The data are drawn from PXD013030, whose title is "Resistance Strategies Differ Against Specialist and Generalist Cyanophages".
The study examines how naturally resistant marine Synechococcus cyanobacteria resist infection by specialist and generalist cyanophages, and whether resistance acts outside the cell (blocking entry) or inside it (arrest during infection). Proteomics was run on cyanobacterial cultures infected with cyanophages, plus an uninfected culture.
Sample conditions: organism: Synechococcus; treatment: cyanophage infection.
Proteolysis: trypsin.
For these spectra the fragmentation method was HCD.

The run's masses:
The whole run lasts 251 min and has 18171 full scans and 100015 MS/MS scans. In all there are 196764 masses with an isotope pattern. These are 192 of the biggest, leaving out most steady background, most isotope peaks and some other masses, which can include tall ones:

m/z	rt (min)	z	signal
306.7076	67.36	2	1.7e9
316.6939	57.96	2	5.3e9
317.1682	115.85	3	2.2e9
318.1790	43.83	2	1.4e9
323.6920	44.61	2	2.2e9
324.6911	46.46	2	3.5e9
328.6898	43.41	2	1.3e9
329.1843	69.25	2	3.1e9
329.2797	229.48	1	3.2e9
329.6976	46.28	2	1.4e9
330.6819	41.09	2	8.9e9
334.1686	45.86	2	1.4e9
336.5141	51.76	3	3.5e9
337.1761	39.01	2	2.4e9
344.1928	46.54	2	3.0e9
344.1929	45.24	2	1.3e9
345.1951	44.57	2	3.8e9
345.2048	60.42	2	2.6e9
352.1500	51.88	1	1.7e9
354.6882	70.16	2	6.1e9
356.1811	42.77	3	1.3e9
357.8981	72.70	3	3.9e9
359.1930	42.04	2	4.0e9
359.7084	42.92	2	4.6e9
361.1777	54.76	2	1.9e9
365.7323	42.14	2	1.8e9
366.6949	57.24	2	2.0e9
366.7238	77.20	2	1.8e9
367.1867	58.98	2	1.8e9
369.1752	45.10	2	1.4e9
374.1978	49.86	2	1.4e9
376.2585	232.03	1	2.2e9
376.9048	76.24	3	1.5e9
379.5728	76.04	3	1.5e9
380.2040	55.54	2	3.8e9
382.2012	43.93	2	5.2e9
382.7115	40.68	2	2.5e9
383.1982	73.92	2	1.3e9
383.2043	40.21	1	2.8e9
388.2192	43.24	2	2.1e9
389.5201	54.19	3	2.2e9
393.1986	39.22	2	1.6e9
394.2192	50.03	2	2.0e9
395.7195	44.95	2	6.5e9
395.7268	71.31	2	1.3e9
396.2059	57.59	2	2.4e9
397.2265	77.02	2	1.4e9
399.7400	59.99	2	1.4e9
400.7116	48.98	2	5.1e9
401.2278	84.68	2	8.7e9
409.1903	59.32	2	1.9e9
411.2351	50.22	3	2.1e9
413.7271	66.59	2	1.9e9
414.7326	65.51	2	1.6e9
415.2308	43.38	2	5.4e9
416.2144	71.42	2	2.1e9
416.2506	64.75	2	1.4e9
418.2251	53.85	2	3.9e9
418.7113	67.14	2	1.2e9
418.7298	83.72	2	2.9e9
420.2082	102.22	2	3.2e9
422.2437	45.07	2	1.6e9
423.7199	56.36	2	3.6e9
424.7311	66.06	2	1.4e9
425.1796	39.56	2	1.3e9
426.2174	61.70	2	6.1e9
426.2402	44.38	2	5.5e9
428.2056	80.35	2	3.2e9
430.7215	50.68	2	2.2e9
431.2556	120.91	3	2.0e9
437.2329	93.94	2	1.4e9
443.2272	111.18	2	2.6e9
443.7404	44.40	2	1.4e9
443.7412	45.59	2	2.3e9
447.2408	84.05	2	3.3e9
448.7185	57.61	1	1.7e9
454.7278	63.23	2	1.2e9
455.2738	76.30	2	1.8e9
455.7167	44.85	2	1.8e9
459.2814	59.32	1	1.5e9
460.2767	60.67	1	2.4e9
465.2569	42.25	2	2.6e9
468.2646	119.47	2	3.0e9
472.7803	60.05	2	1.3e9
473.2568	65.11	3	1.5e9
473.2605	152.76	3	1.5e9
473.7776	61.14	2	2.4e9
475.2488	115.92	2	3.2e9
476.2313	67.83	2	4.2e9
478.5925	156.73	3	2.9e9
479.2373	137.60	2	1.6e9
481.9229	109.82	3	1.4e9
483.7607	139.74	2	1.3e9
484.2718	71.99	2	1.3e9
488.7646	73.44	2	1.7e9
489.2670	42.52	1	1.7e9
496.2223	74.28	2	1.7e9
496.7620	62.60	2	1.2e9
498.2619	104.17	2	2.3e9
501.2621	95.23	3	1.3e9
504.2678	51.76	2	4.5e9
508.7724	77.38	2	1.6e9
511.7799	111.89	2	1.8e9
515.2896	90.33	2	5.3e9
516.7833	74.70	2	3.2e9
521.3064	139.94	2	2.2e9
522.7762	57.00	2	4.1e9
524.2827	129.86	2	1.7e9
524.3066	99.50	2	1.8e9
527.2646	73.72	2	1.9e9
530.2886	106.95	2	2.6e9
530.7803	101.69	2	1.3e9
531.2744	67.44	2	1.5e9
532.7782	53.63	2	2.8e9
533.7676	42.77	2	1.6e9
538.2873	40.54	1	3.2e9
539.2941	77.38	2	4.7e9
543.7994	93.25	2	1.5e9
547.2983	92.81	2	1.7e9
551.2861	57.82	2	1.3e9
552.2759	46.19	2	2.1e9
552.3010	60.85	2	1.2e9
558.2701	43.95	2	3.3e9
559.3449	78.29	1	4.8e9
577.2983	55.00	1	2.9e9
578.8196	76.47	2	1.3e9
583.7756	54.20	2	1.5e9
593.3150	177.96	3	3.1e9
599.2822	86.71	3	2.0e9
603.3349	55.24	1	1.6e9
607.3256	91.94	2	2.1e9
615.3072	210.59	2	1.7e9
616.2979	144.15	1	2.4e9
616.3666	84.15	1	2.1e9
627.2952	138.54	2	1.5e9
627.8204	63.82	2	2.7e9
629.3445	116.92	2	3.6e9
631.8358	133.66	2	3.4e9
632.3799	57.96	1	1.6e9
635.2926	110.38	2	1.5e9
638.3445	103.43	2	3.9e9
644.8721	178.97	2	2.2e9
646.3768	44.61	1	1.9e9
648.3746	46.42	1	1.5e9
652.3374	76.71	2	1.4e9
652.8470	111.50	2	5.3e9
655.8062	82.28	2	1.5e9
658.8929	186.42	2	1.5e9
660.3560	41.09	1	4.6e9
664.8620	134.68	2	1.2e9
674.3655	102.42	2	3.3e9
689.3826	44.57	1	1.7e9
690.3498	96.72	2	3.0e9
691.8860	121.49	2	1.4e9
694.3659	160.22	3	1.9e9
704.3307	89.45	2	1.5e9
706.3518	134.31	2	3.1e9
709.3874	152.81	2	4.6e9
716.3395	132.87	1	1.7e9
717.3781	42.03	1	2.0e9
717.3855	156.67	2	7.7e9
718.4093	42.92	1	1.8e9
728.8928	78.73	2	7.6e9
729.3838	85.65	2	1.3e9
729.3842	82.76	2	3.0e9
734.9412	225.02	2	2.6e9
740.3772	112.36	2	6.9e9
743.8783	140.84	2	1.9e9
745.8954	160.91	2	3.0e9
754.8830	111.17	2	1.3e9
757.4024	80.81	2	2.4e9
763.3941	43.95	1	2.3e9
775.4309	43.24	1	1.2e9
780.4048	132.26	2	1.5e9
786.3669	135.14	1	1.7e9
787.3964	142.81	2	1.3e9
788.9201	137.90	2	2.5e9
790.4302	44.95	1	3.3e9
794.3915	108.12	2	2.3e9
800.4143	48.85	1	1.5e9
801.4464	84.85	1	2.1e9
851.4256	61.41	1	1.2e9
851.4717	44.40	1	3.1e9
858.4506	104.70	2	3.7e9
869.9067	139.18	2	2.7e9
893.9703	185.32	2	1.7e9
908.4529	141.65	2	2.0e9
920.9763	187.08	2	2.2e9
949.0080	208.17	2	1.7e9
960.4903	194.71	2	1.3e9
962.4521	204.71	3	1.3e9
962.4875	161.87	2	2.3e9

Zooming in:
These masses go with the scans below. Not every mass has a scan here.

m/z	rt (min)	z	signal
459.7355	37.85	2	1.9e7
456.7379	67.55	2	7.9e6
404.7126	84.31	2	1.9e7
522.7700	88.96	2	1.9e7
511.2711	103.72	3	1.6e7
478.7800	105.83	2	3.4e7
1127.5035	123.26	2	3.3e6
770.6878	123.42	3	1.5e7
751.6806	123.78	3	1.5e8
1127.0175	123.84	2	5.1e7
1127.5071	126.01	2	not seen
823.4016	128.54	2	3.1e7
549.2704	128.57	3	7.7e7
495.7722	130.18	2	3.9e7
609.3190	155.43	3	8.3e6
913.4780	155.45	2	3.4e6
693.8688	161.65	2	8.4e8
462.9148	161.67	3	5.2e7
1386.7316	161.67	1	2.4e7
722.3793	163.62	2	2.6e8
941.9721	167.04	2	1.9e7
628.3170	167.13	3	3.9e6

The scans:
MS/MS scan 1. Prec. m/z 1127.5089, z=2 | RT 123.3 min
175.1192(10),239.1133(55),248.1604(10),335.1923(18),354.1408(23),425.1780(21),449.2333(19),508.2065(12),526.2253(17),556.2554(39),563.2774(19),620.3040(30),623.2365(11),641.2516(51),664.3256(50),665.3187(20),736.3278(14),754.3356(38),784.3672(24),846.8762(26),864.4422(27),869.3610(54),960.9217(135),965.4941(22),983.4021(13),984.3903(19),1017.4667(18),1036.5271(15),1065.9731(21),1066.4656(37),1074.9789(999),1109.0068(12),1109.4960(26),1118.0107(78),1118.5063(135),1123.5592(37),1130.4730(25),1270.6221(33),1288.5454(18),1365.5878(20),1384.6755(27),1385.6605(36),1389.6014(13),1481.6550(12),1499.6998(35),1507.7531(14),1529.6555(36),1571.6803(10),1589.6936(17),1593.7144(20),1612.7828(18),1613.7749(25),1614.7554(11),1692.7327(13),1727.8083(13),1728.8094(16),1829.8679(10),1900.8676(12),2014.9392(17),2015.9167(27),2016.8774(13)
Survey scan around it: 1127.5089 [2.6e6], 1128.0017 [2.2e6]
Candidates:
1. HTDATDIDNFSATSITNNSTK picked at isotope +1: probable, 90%
Ions assigned: 248.1604: y2 +TK, 335.1923: y3 +S, 449.2333: y4 +N, 563.2774: y5 +N, 664.3256: y6 +T, 864.4422: y8 +SI, 965.4941: y9 +T, 1036.5271: y10 +A, 1123.5592: y11 +S, 1270.6221: y12 +F, 1384.6755: y13 +N, 1499.6998: y14 +D, 1612.7828: y15 +I, 1727.8083: y16 +D, 239.1133: b2 +HT, 354.1408: b3 +D, 425.1780: b4 +A, 526.2253: b5 +T, 641.2516: b6 +D, 754.3356: b7 +I, 869.3610: b8 +D, 983.4021: b9 +N, 1130.4730: b10 +F, 1288.5454: b12 +SA, 1389.6014: b13 +T, 1589.6936: b15 +SI, 623.2365: b6-H2O, 736.3278: b7-H2O, 1118.0107: parent-H2O²⁺, 1118.5063: parent-NH3²⁺, 1613.7749: y15+i, 1728.8094: y16+i

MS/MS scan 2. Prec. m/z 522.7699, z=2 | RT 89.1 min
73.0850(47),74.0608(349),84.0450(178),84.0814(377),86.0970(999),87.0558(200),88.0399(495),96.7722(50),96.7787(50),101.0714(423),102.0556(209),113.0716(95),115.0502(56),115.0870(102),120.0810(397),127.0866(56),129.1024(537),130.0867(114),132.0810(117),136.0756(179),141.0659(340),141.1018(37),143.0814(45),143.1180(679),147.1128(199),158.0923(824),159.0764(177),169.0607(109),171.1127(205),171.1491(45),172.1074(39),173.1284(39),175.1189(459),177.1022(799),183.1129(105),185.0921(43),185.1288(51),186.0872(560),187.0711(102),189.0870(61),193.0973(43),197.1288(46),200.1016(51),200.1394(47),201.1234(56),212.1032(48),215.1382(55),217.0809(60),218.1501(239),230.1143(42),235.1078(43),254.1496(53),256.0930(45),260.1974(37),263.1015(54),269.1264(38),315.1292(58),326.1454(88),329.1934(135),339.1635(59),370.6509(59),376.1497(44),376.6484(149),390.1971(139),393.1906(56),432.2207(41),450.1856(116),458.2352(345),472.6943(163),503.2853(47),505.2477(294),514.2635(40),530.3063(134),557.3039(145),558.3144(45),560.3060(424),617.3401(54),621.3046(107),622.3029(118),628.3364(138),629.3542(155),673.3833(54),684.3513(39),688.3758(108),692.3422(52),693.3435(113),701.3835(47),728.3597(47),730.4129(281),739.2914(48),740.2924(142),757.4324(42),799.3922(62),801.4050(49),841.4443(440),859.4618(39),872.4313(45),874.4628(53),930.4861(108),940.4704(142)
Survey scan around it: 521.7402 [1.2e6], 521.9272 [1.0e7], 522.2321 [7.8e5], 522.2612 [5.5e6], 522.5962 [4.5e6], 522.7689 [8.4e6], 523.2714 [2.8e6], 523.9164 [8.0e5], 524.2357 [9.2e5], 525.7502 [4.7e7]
Candidates:
1. NAT[Formyl]GLGLGDAK: probable, 90%
Ions assigned: 147.1128: y1 +K, 218.1501: y2 +A, 390.1971: y4 +GD, 503.2853: y5 +L, 560.3060: y6 +G, 673.3833: y7 +L, 730.4129: y8 +G, 859.4618: y9 +T[Formyl], 930.4861: y10 +A, 186.0872: b2 +NA, 315.1292: b3 +T[Formyl], 129.1024: y1-H2O, 130.0867: y1-NH3, 200.1394: y2-H2O, 201.1234: y2-NH3, 841.4443: y9-H2O, 169.0607: b2-NH3, 87.0558: a1, 158.0923: a2, 514.2635: parent-NH3²⁺, 84.0814: imm. K-NH3, 86.0970: imm. L/I, 88.0399: imm. D

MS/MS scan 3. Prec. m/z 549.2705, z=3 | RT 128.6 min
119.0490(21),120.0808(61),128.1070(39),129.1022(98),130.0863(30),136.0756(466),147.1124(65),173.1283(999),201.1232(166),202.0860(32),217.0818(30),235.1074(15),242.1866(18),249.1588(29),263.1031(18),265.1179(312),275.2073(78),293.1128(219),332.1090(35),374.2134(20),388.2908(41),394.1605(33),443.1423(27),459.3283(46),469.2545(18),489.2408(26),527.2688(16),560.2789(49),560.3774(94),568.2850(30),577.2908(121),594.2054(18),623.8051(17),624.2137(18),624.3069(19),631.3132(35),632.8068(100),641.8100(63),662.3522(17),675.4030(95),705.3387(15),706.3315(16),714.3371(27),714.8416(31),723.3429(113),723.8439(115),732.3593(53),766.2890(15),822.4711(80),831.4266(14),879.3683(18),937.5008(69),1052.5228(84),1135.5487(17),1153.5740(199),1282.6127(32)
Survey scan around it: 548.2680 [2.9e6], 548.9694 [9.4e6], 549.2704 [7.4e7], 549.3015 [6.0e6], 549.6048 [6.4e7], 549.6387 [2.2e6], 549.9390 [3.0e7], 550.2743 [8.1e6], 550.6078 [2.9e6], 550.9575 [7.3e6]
Candidates:
1. SLYETDDFDTALKK: secure, 99%
Ions assigned: 147.1124: y1 +K, 275.2073: y2 +K, 388.2908: y3 +L, 459.3283: y4 +A, 560.3774: y5 +T, 675.4030: y6 +D, 822.4711: y7 +F, 937.5008: y8 +D, 469.2545: y8²⁺, 1052.5228: y9 +D, 1153.5740: y10 +T, 577.2908: y10²⁺, 1282.6127: y11 +E, 641.8100: y11²⁺, 723.3429: y12²⁺ +Y, 201.1232: b2 +SL, 129.1022: y1-H2O, 130.0863: y1-NH3, 568.2850: y10-H2O²⁺, 632.8068: y11-H2O²⁺, 714.3371: y12-H2O²⁺, 173.1283: a2, 217.0818: internal TD, 235.1074: internal DF-CO, 242.1866: internal LK, 263.1031: internal DF, 265.1179: internal YE-CO, 293.1128: internal YE, 332.1090: internal TDD, 394.1605: internal YET, 120.0808: imm. F, 136.0756: imm. Y, 714.8416: y12-H2O²⁺+i, 723.8439: y12²⁺+i

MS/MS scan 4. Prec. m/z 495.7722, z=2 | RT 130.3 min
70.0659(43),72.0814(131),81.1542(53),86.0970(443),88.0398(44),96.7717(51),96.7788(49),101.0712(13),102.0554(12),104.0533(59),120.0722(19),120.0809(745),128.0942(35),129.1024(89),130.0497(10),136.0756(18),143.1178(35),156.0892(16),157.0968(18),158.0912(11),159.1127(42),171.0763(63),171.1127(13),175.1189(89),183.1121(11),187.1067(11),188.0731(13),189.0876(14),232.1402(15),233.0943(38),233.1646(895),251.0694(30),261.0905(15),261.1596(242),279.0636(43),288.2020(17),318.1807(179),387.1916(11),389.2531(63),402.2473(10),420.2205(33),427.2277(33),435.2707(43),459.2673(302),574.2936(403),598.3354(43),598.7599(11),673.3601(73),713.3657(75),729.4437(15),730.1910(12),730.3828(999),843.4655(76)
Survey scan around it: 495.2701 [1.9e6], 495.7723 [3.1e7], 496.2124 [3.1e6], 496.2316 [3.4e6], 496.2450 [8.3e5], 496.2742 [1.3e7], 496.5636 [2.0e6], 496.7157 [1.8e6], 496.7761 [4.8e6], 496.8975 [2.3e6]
Candidates:
1. FLGVDGGLGR: secure, 99%
Ions assigned: 175.1189: y1 +R, 232.1402: y2 +G, 402.2473: y4 +GL, 459.2673: y5 +G, 574.2936: y6 +D, 673.3601: y7 +V, 730.3828: y8 +G, 843.4655: y9 +L, 261.1596: b2 +FL, 318.1807: b3 +G, 158.0912: y1-NH3, 233.1646: a2, 129.1024: internal GV-CO, 143.1178: internal LG-CO, 157.0968: internal GV, 171.1127: internal LG, 72.0814: imm. V, 86.0970: imm. L/I, 88.0398: imm. D, 120.0809: imm. F

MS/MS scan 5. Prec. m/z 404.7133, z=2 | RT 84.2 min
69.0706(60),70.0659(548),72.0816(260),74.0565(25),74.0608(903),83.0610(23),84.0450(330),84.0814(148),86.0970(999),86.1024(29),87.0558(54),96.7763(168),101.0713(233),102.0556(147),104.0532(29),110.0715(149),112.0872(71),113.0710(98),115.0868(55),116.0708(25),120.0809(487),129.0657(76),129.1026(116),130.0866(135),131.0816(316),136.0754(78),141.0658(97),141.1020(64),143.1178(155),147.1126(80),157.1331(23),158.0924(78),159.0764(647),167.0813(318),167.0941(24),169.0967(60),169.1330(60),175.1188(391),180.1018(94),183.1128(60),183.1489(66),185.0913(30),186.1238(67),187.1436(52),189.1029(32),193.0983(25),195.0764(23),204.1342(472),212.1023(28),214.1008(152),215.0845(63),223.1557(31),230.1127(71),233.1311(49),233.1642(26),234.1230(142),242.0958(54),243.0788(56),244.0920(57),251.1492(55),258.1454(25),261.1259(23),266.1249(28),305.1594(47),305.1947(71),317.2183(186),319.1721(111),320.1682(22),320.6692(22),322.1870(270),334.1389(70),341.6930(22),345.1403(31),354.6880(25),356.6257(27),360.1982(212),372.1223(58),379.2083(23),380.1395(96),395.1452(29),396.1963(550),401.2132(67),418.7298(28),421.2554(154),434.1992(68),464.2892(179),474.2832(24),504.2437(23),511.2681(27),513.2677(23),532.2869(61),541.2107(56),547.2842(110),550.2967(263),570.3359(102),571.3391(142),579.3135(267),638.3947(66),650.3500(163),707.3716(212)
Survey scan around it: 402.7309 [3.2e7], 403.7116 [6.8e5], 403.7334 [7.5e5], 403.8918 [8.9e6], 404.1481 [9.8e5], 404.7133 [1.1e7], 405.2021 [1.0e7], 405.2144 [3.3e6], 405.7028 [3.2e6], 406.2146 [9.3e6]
Candidates: no reliable match

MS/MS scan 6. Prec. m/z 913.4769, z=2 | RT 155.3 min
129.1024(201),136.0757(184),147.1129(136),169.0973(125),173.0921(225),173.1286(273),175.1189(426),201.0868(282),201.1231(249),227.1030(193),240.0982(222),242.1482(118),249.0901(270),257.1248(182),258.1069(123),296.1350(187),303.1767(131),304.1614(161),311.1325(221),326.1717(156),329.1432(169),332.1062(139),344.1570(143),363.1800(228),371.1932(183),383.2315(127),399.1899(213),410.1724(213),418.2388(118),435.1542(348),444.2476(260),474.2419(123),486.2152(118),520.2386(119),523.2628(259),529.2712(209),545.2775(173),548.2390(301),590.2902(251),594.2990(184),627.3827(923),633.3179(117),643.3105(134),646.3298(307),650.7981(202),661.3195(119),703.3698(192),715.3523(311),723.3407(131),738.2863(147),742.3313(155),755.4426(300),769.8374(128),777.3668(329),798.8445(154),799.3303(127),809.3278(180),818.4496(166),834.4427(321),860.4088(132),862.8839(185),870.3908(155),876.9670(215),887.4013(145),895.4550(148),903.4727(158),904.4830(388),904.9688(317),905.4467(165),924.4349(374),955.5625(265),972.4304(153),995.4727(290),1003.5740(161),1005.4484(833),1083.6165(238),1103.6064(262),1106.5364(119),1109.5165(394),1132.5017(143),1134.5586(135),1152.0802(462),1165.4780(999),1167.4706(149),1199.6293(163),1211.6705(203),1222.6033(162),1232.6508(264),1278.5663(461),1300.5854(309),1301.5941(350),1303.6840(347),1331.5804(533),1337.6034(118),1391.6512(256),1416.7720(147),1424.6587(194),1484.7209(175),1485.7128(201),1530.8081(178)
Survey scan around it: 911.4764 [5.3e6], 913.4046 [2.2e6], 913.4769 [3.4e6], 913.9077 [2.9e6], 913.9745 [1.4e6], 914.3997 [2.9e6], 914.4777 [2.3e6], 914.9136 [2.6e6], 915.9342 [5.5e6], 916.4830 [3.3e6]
Candidates:
1. TGHNLAESLTVIGDVSGR: secure, 99%
Ions assigned: 175.1189: y1 +R, 418.2388: y4 +VSG, 590.2902: y6 +GD, 703.3698: y7 +I, 1103.6064: y11, 1232.6508: y12 +E, 1303.6840: y13 +A, 1416.7720: y14 +L, 1530.8081: y15 +N, 834.4427: y16²⁺ +H, 296.1350: b3 +TGH, 410.1724: b4 +N, 523.2628: b5 +L, 594.2990: b6 +A, 723.3407: b7 +E, 905.4467: b9-H2O, 1106.5364: b11-NH3, 904.9688: parent-NH3²⁺

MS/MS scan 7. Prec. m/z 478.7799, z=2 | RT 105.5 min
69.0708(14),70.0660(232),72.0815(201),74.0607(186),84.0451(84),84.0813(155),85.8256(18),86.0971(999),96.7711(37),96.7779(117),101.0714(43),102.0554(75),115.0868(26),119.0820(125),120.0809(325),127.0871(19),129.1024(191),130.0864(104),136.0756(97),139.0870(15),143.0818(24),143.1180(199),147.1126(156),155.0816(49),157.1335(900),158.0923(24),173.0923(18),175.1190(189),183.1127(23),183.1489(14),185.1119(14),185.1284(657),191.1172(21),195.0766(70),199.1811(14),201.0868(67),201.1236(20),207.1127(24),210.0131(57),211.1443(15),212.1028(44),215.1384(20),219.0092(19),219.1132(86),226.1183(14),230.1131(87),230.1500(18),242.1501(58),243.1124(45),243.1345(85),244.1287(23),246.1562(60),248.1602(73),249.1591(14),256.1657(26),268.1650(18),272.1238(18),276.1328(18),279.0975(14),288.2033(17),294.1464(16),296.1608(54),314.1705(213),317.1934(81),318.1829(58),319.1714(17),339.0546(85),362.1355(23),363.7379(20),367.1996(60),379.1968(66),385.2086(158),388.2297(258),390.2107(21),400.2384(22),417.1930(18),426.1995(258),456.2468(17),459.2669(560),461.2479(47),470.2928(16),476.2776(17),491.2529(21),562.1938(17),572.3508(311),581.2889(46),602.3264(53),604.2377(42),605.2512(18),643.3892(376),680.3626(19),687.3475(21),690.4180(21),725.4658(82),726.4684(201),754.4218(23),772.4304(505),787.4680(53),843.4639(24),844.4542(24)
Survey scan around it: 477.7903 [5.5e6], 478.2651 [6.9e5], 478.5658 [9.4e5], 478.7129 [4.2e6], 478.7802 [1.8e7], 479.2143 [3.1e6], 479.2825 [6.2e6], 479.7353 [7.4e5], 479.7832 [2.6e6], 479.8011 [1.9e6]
Candidates:
1. ALEALAAAAR: secure, 99%
Ions assigned: 175.1190: y1 +R, 246.1562: y2 +A, 317.1934: y3 +A, 388.2297: y4 +A, 459.2669: y5 +A, 572.3508: y6 +L, 643.3892: y7 +A, 772.4304: y8 +E, 185.1284: b2 +AL, 314.1705: b3 +E, 385.2086: b4 +A, 158.0923: y1-NH3, 754.4218: y8-H2O, 296.1608: b3-H2O, 367.1996: b4-H2O, 157.1335: a2, 115.0868: internal AA-CO, 143.0818: internal AA, 173.0923: internal EA-CO, 201.0868: internal EA, 215.1384: internal LE-CO, 243.1345: internal LE, 256.1657: internal ALA, 84.0451: imm. E-H2O, 86.0971: imm. L/I, 102.0554: imm. E

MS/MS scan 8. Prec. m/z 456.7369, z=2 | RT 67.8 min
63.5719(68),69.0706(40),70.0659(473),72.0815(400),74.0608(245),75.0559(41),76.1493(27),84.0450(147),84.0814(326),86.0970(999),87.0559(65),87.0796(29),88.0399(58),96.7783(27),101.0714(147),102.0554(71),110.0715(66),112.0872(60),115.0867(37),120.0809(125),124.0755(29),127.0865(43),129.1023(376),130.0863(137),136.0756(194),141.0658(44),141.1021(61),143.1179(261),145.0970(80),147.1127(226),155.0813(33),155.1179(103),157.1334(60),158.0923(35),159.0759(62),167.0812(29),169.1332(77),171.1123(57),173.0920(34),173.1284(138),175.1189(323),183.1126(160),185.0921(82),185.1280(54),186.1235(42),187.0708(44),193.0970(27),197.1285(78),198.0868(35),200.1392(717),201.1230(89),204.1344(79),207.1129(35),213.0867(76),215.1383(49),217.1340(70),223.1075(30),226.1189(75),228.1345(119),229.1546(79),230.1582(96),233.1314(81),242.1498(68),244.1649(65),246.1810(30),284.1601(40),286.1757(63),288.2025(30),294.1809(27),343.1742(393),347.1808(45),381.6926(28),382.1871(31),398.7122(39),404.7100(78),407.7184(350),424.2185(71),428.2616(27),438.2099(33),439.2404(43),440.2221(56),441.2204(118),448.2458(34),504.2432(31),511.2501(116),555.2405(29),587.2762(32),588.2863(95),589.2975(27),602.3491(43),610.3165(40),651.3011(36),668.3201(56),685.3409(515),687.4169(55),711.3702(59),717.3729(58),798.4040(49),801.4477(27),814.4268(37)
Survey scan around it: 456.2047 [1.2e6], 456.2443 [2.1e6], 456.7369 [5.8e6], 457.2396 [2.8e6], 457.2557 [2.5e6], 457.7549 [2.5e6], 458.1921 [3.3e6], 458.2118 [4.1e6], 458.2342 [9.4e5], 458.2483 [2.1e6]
Candidates:
1. NLPFHER: probable, 85%
Ions assigned: 175.1189: y1 +R, 441.2204: y3 +HE, 588.2863: y4 +F, 685.3409: y5 +P, 343.1742: y5²⁺, 228.1345: b2 +NL, 158.0923: y1-NH3, 668.3201: y5-NH3, 87.0559: a1, 200.1392: a2, 382.1871: internal PFH, 70.0659: imm. P, 84.0450: imm. E-H2O, 86.0970: imm. L/I, 102.0554: imm. E, 110.0715: imm. H, 112.0872: imm. R-NH3, 120.0809: imm. F

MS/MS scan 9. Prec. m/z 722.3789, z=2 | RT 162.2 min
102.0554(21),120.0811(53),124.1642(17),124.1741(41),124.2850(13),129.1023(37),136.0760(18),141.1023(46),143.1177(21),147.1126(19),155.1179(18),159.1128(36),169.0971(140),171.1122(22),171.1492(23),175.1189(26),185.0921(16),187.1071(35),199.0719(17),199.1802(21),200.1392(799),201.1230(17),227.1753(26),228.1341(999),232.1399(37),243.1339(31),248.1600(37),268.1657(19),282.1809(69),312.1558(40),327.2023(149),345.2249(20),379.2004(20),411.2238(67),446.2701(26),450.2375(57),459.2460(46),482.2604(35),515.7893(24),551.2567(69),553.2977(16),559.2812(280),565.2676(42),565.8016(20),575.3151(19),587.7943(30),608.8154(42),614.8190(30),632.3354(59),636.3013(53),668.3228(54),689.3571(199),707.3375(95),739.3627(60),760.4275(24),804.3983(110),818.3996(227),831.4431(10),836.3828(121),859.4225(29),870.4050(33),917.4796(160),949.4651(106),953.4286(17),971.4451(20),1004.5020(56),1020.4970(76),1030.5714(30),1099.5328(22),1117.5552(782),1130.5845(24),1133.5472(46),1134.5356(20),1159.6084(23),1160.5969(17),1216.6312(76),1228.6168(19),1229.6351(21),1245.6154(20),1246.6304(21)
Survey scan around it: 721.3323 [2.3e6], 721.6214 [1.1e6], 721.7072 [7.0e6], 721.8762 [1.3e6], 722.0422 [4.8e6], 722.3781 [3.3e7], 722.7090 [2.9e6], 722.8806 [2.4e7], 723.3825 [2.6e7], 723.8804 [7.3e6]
Candidates: no reliable match

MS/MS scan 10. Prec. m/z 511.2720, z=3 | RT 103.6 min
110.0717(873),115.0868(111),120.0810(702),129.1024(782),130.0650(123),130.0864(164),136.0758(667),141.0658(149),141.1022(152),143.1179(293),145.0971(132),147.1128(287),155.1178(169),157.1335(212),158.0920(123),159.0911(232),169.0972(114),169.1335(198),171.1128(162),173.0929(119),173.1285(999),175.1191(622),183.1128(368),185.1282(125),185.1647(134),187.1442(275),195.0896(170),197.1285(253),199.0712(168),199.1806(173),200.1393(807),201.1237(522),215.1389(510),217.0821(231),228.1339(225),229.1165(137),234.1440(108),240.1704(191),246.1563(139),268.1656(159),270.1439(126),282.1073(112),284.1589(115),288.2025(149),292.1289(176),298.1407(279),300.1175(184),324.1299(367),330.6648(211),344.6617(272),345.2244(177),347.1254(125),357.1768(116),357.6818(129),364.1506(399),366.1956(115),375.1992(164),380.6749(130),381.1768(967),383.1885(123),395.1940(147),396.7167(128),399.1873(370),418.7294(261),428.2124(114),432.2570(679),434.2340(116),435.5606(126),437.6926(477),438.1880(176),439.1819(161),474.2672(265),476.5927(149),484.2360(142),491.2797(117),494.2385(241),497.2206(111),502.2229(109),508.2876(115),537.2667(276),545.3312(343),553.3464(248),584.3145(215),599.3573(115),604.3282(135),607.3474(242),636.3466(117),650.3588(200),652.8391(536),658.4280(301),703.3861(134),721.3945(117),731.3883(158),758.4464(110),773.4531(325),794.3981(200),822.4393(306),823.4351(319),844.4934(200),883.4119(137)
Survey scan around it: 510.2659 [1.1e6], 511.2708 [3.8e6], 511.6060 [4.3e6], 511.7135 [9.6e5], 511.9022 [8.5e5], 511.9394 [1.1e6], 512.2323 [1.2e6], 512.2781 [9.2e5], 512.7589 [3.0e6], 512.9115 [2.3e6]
Candidates: unidentified

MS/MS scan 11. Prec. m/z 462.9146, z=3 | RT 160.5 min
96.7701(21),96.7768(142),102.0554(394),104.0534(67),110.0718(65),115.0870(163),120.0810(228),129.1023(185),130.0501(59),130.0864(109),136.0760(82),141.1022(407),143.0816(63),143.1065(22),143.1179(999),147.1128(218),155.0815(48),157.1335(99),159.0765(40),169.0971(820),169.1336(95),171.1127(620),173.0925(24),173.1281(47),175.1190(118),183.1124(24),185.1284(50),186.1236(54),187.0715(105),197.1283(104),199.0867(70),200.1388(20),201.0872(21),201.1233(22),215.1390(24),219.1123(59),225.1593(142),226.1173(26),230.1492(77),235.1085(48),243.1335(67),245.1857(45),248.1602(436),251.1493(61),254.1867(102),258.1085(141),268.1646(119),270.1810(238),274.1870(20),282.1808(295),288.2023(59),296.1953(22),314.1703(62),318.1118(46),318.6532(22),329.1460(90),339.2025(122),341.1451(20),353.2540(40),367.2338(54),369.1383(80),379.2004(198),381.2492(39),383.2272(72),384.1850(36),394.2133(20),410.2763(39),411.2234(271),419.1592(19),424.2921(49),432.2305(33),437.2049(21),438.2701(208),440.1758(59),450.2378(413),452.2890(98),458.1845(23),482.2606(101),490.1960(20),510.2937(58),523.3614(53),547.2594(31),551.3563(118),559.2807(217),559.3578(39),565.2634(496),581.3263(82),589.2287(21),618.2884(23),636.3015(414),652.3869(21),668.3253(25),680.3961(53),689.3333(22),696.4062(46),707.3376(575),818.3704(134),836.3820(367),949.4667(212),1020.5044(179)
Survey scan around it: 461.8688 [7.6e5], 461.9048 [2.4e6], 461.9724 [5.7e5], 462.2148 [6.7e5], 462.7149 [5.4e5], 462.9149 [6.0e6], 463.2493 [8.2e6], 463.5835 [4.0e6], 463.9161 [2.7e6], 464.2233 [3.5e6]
Candidates:
1. GLVPAIEAADAMTK: secure, 99%
Ions assigned: 147.1128: y1 +K, 248.1602: y2 +T, 379.2004: y3 +M, 450.2378: y4 +A, 565.2634: y5 +D, 636.3015: y6 +A, 318.6532: y6²⁺, 707.3376: y7 +A, 836.3820: y8 +E, 949.4667: y9 +I, 1020.5044: y10 +A, 559.2807: y11²⁺ +P, 171.1127: b2 +GL, 270.1810: b3 +V, 367.2338: b4 +P, 438.2701: b5 +A, 551.3563: b6 +I, 680.3961: b7 +E, 129.1023: y1-H2O, 130.0864: y1-NH3, 230.1492: y2-H2O, 432.2305: y4-H2O, 547.2594: y5-H2O, 618.2884: y6-H2O, 689.3333: y7-H2O, 818.3704: y8-H2O, 143.1179: a2, 410.2763: a5, 523.3614: a6, 115.0870: internal AA-CO, 141.1022: internal PA-CO, 143.0816: internal AA, 157.1335: internal AI-CO, 159.0765: internal AD-CO, 169.0971: internal PA, 169.1336: internal VP-CO, 173.0925: internal EA-CO, 185.1284: internal AI, 187.0715: internal AD, 197.1283: internal VP, 201.0872: internal EA, 215.1390: internal IE-CO, 243.1335: internal IE, 258.1085: internal AAD, 268.1646: internal VPA, 282.1808: internal PAI, 314.1703: internal AIE, 318.1118: internal DAM, 329.1460: internal AADA, 381.2492: internal LVPA, 411.2234: internal PAIE, 419.1592: internal DAMT, 482.2606: internal PAIEA, 102.0554: imm. E, 104.0534: imm. M

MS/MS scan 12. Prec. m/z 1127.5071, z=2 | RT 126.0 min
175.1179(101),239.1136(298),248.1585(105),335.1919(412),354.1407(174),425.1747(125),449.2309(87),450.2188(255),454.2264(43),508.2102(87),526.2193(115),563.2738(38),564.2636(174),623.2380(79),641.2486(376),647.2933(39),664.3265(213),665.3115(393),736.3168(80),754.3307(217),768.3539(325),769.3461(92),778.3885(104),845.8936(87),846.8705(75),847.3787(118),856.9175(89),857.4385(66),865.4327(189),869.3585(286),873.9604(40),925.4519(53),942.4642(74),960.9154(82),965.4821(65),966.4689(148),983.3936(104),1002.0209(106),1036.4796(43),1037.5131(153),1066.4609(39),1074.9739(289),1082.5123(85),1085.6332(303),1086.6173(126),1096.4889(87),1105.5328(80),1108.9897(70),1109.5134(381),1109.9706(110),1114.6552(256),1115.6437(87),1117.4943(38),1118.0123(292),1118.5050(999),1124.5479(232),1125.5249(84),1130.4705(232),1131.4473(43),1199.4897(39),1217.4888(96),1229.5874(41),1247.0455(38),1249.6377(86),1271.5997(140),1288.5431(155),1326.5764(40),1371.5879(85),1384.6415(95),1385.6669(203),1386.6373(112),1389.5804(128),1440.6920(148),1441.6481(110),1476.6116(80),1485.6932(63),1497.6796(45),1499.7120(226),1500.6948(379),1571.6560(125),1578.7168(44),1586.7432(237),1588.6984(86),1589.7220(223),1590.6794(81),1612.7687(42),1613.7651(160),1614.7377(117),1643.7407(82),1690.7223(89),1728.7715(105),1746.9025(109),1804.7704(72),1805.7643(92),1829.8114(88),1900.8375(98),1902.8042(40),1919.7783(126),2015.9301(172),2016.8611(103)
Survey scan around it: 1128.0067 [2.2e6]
Candidates:
1. HTDATDIDNFSATSITNN[Deamidated]STK: probable, 85%
2. HTDATDIDNFSATSITN[Deamidated]NSTK: outside chance, 10%
Too few site-determining ions to place the modification firmly.
Ions assigned (first sequence): 248.1585: y2 +TK, 335.1919: y3 +S, 450.2188: y4 +N[Deamidated], 564.2636: y5 +N, 665.3115: y6 +T, 778.3885: y7 +I, 865.4327: y8 +S, 966.4689: y9 +T, 1037.5131: y10 +A, 1124.5479: y11 +S, 1271.5997: y12 +F, 1385.6669: y13 +N, 1500.6948: y14 +D, 1613.7651: y15 +I, 1728.7715: y16 +D, 1829.8114: y17 +T, 2015.9301: y19 +DA, 239.1136: b2 +HT, 354.1407: b3 +D, 425.1747: b4 +A, 526.2193: b5 +T, 641.2486: b6 +D, 754.3307: b7 +I, 869.3585: b8 +D, 983.3936: b9 +N, 1130.4705: b10 +F, 1217.4888: b11 +S, 1288.5431: b12 +A, 1389.5804: b13 +T, 1476.6116: b14 +S, 1589.7220: b15 +I, 1690.7223: b16 +T, 845.8936: b16²⁺, 1804.7704: b17 +N, 647.2933: y6-H2O, 508.2102: b5-H2O, 623.2380: b6-H2O, 736.3168: b7-H2O, 1199.4897: b11-H2O, 1371.5879: b13-H2O, 1902.8042: b18-NH3, 1118.5050: parent-H2O²⁺, 1805.7643: b17+i

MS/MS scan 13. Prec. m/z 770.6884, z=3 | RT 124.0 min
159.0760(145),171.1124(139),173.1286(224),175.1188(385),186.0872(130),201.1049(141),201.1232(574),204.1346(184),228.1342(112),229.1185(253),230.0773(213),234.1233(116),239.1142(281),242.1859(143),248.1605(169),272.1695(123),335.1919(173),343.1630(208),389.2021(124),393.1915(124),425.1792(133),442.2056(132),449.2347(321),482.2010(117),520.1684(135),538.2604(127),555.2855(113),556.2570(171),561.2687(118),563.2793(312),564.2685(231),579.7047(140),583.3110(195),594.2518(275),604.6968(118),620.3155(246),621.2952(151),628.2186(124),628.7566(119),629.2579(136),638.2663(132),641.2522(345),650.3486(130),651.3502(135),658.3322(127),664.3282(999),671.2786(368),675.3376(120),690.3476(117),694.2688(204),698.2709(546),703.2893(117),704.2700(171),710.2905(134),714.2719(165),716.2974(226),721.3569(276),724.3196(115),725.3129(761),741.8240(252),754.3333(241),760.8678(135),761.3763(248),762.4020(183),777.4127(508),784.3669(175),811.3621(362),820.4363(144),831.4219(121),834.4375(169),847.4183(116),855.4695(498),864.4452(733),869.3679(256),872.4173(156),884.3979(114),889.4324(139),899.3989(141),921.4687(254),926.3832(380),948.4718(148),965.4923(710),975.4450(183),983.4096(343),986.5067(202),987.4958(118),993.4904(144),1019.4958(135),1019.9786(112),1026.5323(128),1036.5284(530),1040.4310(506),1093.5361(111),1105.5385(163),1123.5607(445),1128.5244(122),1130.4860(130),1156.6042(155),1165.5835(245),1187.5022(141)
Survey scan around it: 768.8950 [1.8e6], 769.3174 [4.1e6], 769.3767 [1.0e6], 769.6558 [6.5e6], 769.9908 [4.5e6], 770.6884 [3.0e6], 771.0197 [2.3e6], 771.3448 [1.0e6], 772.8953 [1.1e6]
Candidates:
1. HTD[Carbamidomethyl]ATDIDNFSATSITNNSTK: outside chance, 30%
2. HTDATD[Carbamidomethyl]IDNFSATSITNNSTK: outside chance, 30%
3. H[Carbamidomethyl]TDATDIDNFSATSITNNSTK: outside chance, 5%
Too few site-determining ions to place the modification firmly.
Ions assigned (first sequence): 248.1605: y2 +TK, 335.1919: y3 +S, 449.2347: y4 +N, 563.2793: y5 +N, 664.3282: y6 +T, 777.4127: y7 +I, 864.4452: y8 +S, 965.4923: y9 +T, 1036.5284: y10 +A, 1123.5607: y11 +S, 239.1142: b2 +HT, 482.2010: b4 +D[Carbamidomethyl]A, 698.2709: b6 +TD, 811.3621: b7 +I, 926.3832: b8 +D, 1040.4310: b9 +N, 1187.5022: b10 +F, 594.2518: b10²⁺, 847.4183: y8-NH3, 948.4718: y9-NH3, 1019.4958: y10-NH3, 1105.5385: y11-H2O, 628.7566: b11-H2O²⁺, 629.2579: b11-NH3²⁺, 343.1630: internal IDN

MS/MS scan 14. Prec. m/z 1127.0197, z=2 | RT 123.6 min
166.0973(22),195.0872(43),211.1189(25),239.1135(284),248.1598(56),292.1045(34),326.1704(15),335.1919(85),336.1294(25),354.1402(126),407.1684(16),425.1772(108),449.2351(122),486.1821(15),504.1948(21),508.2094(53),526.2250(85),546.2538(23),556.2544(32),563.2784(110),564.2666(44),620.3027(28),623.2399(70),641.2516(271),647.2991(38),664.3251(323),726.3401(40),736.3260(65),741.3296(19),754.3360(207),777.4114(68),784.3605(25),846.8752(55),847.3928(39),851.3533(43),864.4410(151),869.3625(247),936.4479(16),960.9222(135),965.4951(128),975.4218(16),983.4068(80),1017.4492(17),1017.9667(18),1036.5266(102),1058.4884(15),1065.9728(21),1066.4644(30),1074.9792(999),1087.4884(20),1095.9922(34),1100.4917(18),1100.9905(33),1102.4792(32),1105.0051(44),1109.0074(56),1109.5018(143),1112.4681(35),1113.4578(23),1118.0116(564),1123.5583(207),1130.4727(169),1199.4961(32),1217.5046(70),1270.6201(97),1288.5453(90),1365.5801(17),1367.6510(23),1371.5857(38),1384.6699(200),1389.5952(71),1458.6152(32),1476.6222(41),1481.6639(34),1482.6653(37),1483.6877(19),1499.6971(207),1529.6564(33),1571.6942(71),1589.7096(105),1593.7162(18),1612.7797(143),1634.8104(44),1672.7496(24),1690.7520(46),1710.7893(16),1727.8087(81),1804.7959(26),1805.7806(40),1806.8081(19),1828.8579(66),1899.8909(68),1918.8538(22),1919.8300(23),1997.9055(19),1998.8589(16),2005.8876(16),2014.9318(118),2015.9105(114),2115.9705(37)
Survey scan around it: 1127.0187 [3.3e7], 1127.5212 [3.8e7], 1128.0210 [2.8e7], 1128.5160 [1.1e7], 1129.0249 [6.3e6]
Against scan 12, the neutral mass is about 0.97 Da lighter. Shared peaks include that scan's b12, b13, b14, b15, b16, b17, y2 and y3. Moved by the same mass: scan 12's y4 to 449.2351, y5 to 563.2784, y6 to 664.3251, y7 to 777.4114, y8 to 864.4410.
Candidates:
1. HTDATDIDNFSATSITNNSTK: secure, 99%
Ions assigned: 248.1598: y2 +TK, 335.1919: y3 +S, 449.2351: y4 +N, 563.2784: y5 +N, 664.3251: y6 +T, 777.4114: y7 +I, 864.4410: y8 +S, 965.4951: y9 +T, 1036.5266: y10 +A, 1123.5583: y11 +S, 1270.6201: y12 +F, 1384.6699: y13 +N, 1499.6971: y14 +D, 1612.7797: y15 +I, 1727.8087: y16 +D, 1828.8579: y17 +T, 1899.8909: y18 +A, 2014.9318: y19 +D, 2115.9705: y20 +T, 1058.4884: y20²⁺, 239.1135: b2 +HT, 354.1402: b3 +D, 425.1772: b4 +A, 526.2250: b5 +T, 641.2516: b6 +D, 754.3360: b7 +I, 869.3625: b8 +D, 983.4068: b9 +N, 1130.4727: b10 +F, 1217.5046: b11 +S, 1288.5453: b12 +A, 1389.5952: b13 +T, 1476.6222: b14 +S, 1589.7096: b15 +I, 1690.7520: b16 +T, 1804.7959: b17 +N, 1918.8538: b18 +N, 2005.8876: b19 +S, 546.2538: y5-NH3, 647.2991: y6-NH3, 1367.6510: y13-NH3, 1482.6653: y14-NH3, 1710.7893: y16-NH3, 1997.9055: y19-NH3, 336.1294: b3-H2O, 407.1684: b4-H2O, 508.2094: b5-H2O, 623.2399: b6-H2O, 736.3260: b7-H2O, 851.3533: b8-H2O, 1112.4681: b10-H2O, 1113.4578: b10-NH3, 1199.4961: b11-H2O, 1371.5857: b13-H2O, 1458.6152: b14-H2O, 1571.6942: b15-H2O, 1672.7496: b16-H2O, 211.1189: a2, 726.3401: a7, 1102.4792: a10, 1118.0116: parent-H2O²⁺

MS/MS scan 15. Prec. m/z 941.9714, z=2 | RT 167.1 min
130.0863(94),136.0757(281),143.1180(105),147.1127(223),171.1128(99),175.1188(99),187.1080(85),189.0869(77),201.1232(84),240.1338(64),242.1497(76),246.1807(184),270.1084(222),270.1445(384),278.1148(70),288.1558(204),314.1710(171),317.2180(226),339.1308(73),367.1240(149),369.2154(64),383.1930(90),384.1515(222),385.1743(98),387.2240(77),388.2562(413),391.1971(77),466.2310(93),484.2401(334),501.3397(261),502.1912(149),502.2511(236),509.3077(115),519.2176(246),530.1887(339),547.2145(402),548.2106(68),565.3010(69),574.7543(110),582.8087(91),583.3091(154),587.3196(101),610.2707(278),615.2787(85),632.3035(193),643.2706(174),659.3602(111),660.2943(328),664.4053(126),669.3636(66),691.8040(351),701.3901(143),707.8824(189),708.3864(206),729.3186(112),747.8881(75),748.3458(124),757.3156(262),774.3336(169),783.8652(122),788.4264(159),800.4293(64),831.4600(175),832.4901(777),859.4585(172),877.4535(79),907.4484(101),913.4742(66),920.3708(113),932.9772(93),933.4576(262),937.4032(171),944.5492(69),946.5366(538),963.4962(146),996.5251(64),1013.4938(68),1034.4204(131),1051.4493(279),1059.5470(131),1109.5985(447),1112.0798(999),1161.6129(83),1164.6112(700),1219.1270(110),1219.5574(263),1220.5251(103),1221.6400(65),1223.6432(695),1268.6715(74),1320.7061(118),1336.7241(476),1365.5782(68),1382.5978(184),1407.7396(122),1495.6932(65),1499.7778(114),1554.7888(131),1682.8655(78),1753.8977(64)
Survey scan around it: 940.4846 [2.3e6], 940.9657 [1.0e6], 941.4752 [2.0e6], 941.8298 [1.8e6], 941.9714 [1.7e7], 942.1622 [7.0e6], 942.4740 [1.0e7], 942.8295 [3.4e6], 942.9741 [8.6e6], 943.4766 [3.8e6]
Candidates:
1. PGDNYLNYNPAYIAAVK: secure, 99%
Ions assigned: 147.1127: y1 +K, 246.1807: y2 +V, 317.2180: y3 +A, 388.2562: y4 +A, 501.3397: y5 +I, 664.4053: y6 +Y, 832.4901: y8 +PA, 946.5366: y9 +N, 1109.5985: y10 +Y, 1223.6432: y11 +N, 1336.7241: y12 +L, 1499.7778: y13 +Y, 270.1084: b3 +PGD, 384.1515: b4 +N, 547.2145: b5 +Y, 660.2943: b6 +L, 774.3336: b7 +N, 937.4032: b8 +Y, 1051.4493: b9 +N, 1382.5978: b12 +PAY, 1495.6932: b13 +I, 130.0863: y1-NH3, 367.1240: b4-NH3, 530.1887: b5-NH3, 643.2706: b6-NH3, 757.3156: b7-NH3, 920.3708: b8-NH3, 1034.4204: b9-NH3, 1365.5782: b12-NH3, 519.2176: a5, 632.3035: a6, 933.4576: parent-NH3²⁺, 143.1180: internal AV-CO, 171.1128: internal AV, 242.1497: internal AAV, 278.1148: internal NY, 391.1971: internal NYL, 587.3196: internal PAYIAA, 136.0757: imm. Y

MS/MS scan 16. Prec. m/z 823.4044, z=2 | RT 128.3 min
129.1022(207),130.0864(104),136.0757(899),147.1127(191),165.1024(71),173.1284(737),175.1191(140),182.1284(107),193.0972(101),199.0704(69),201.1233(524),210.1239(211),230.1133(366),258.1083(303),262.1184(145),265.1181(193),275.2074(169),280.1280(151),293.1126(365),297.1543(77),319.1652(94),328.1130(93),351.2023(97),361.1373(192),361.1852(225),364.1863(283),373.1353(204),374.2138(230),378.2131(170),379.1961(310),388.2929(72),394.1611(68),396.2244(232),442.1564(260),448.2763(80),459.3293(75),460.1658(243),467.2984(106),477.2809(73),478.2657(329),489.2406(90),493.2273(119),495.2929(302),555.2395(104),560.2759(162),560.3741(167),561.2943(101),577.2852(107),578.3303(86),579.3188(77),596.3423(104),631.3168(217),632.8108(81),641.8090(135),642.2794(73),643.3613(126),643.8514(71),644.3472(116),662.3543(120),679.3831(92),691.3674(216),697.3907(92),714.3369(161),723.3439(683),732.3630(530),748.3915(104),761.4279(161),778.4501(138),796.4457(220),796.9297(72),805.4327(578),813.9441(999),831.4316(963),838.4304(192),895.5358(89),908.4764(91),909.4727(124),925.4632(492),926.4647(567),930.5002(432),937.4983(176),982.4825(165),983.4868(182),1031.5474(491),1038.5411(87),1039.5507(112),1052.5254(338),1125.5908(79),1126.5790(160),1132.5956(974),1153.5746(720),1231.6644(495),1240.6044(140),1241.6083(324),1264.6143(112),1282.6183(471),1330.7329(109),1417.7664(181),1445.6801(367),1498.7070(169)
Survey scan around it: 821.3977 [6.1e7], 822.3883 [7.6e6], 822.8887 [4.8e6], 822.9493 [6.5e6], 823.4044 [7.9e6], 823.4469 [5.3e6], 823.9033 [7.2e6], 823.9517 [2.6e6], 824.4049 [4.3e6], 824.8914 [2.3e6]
Same neutral mass as scan 3, in a different charge state and at about the same time. Shared peaks include scan 3's y5, y8, y9, y10, y10²⁺, y11, y11²⁺ and y12²⁺.
Candidates:
1. SLYETDDFDTALKK: secure, 99%
Ions assigned: 147.1127: y1 +K, 275.2074: y2 +K, 388.2929: y3 +L, 459.3293: y4 +A, 560.3741: y5 +T, 937.4983: y8 +DFD, 1052.5254: y9 +D, 1153.5746: y10 +T, 577.2852: y10²⁺, 1282.6183: y11 +E, 641.8090: y11²⁺, 1445.6801: y12 +Y, 723.3439: y12²⁺, 201.1233: b2 +SL, 364.1863: b3 +Y, 493.2273: b4 +E, 129.1022: y1-H2O, 130.0864: y1-NH3, 1264.6143: y11-H2O, 632.8108: y11-H2O²⁺, 714.3369: y12-H2O²⁺, 173.1284: a2, 394.1611: internal YET, 136.0757: imm. Y

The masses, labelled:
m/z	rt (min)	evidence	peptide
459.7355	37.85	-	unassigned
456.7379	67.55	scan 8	NLPFHER
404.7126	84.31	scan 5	unassigned
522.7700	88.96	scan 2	NAT[Formyl]GLGLGDAK
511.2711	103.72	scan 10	unassigned
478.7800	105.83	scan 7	ALEALAAAAR
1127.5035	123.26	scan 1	HTDATDIDNFSATSITNNSTK picked at isotope +1
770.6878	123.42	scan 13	HTD[Carbamidomethyl]ATDIDNFSATSITNNSTK (only a guess)
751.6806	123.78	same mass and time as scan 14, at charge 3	HTDATDIDNFSATSITNNSTK
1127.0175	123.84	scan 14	HTDATDIDNFSATSITNNSTK
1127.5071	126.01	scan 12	HTDATDIDNFSATSITNN[Deamidated]STK (site uncertain)
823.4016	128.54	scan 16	SLYETDDFDTALKK
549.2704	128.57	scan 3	SLYETDDFDTALKK
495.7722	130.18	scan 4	FLGVDGGLGR
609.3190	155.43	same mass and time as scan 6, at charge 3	TGHNLAESLTVIGDVSGR
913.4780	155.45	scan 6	TGHNLAESLTVIGDVSGR
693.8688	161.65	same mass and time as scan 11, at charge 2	GLVPAIEAADAMTK
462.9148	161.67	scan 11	GLVPAIEAADAMTK
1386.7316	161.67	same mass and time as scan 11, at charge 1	GLVPAIEAADAMTK
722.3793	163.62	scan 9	unassigned
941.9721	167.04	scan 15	PGDNYLNYNPAYIAAVK
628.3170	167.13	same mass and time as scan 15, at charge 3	PGDNYLNYNPAYIAAVK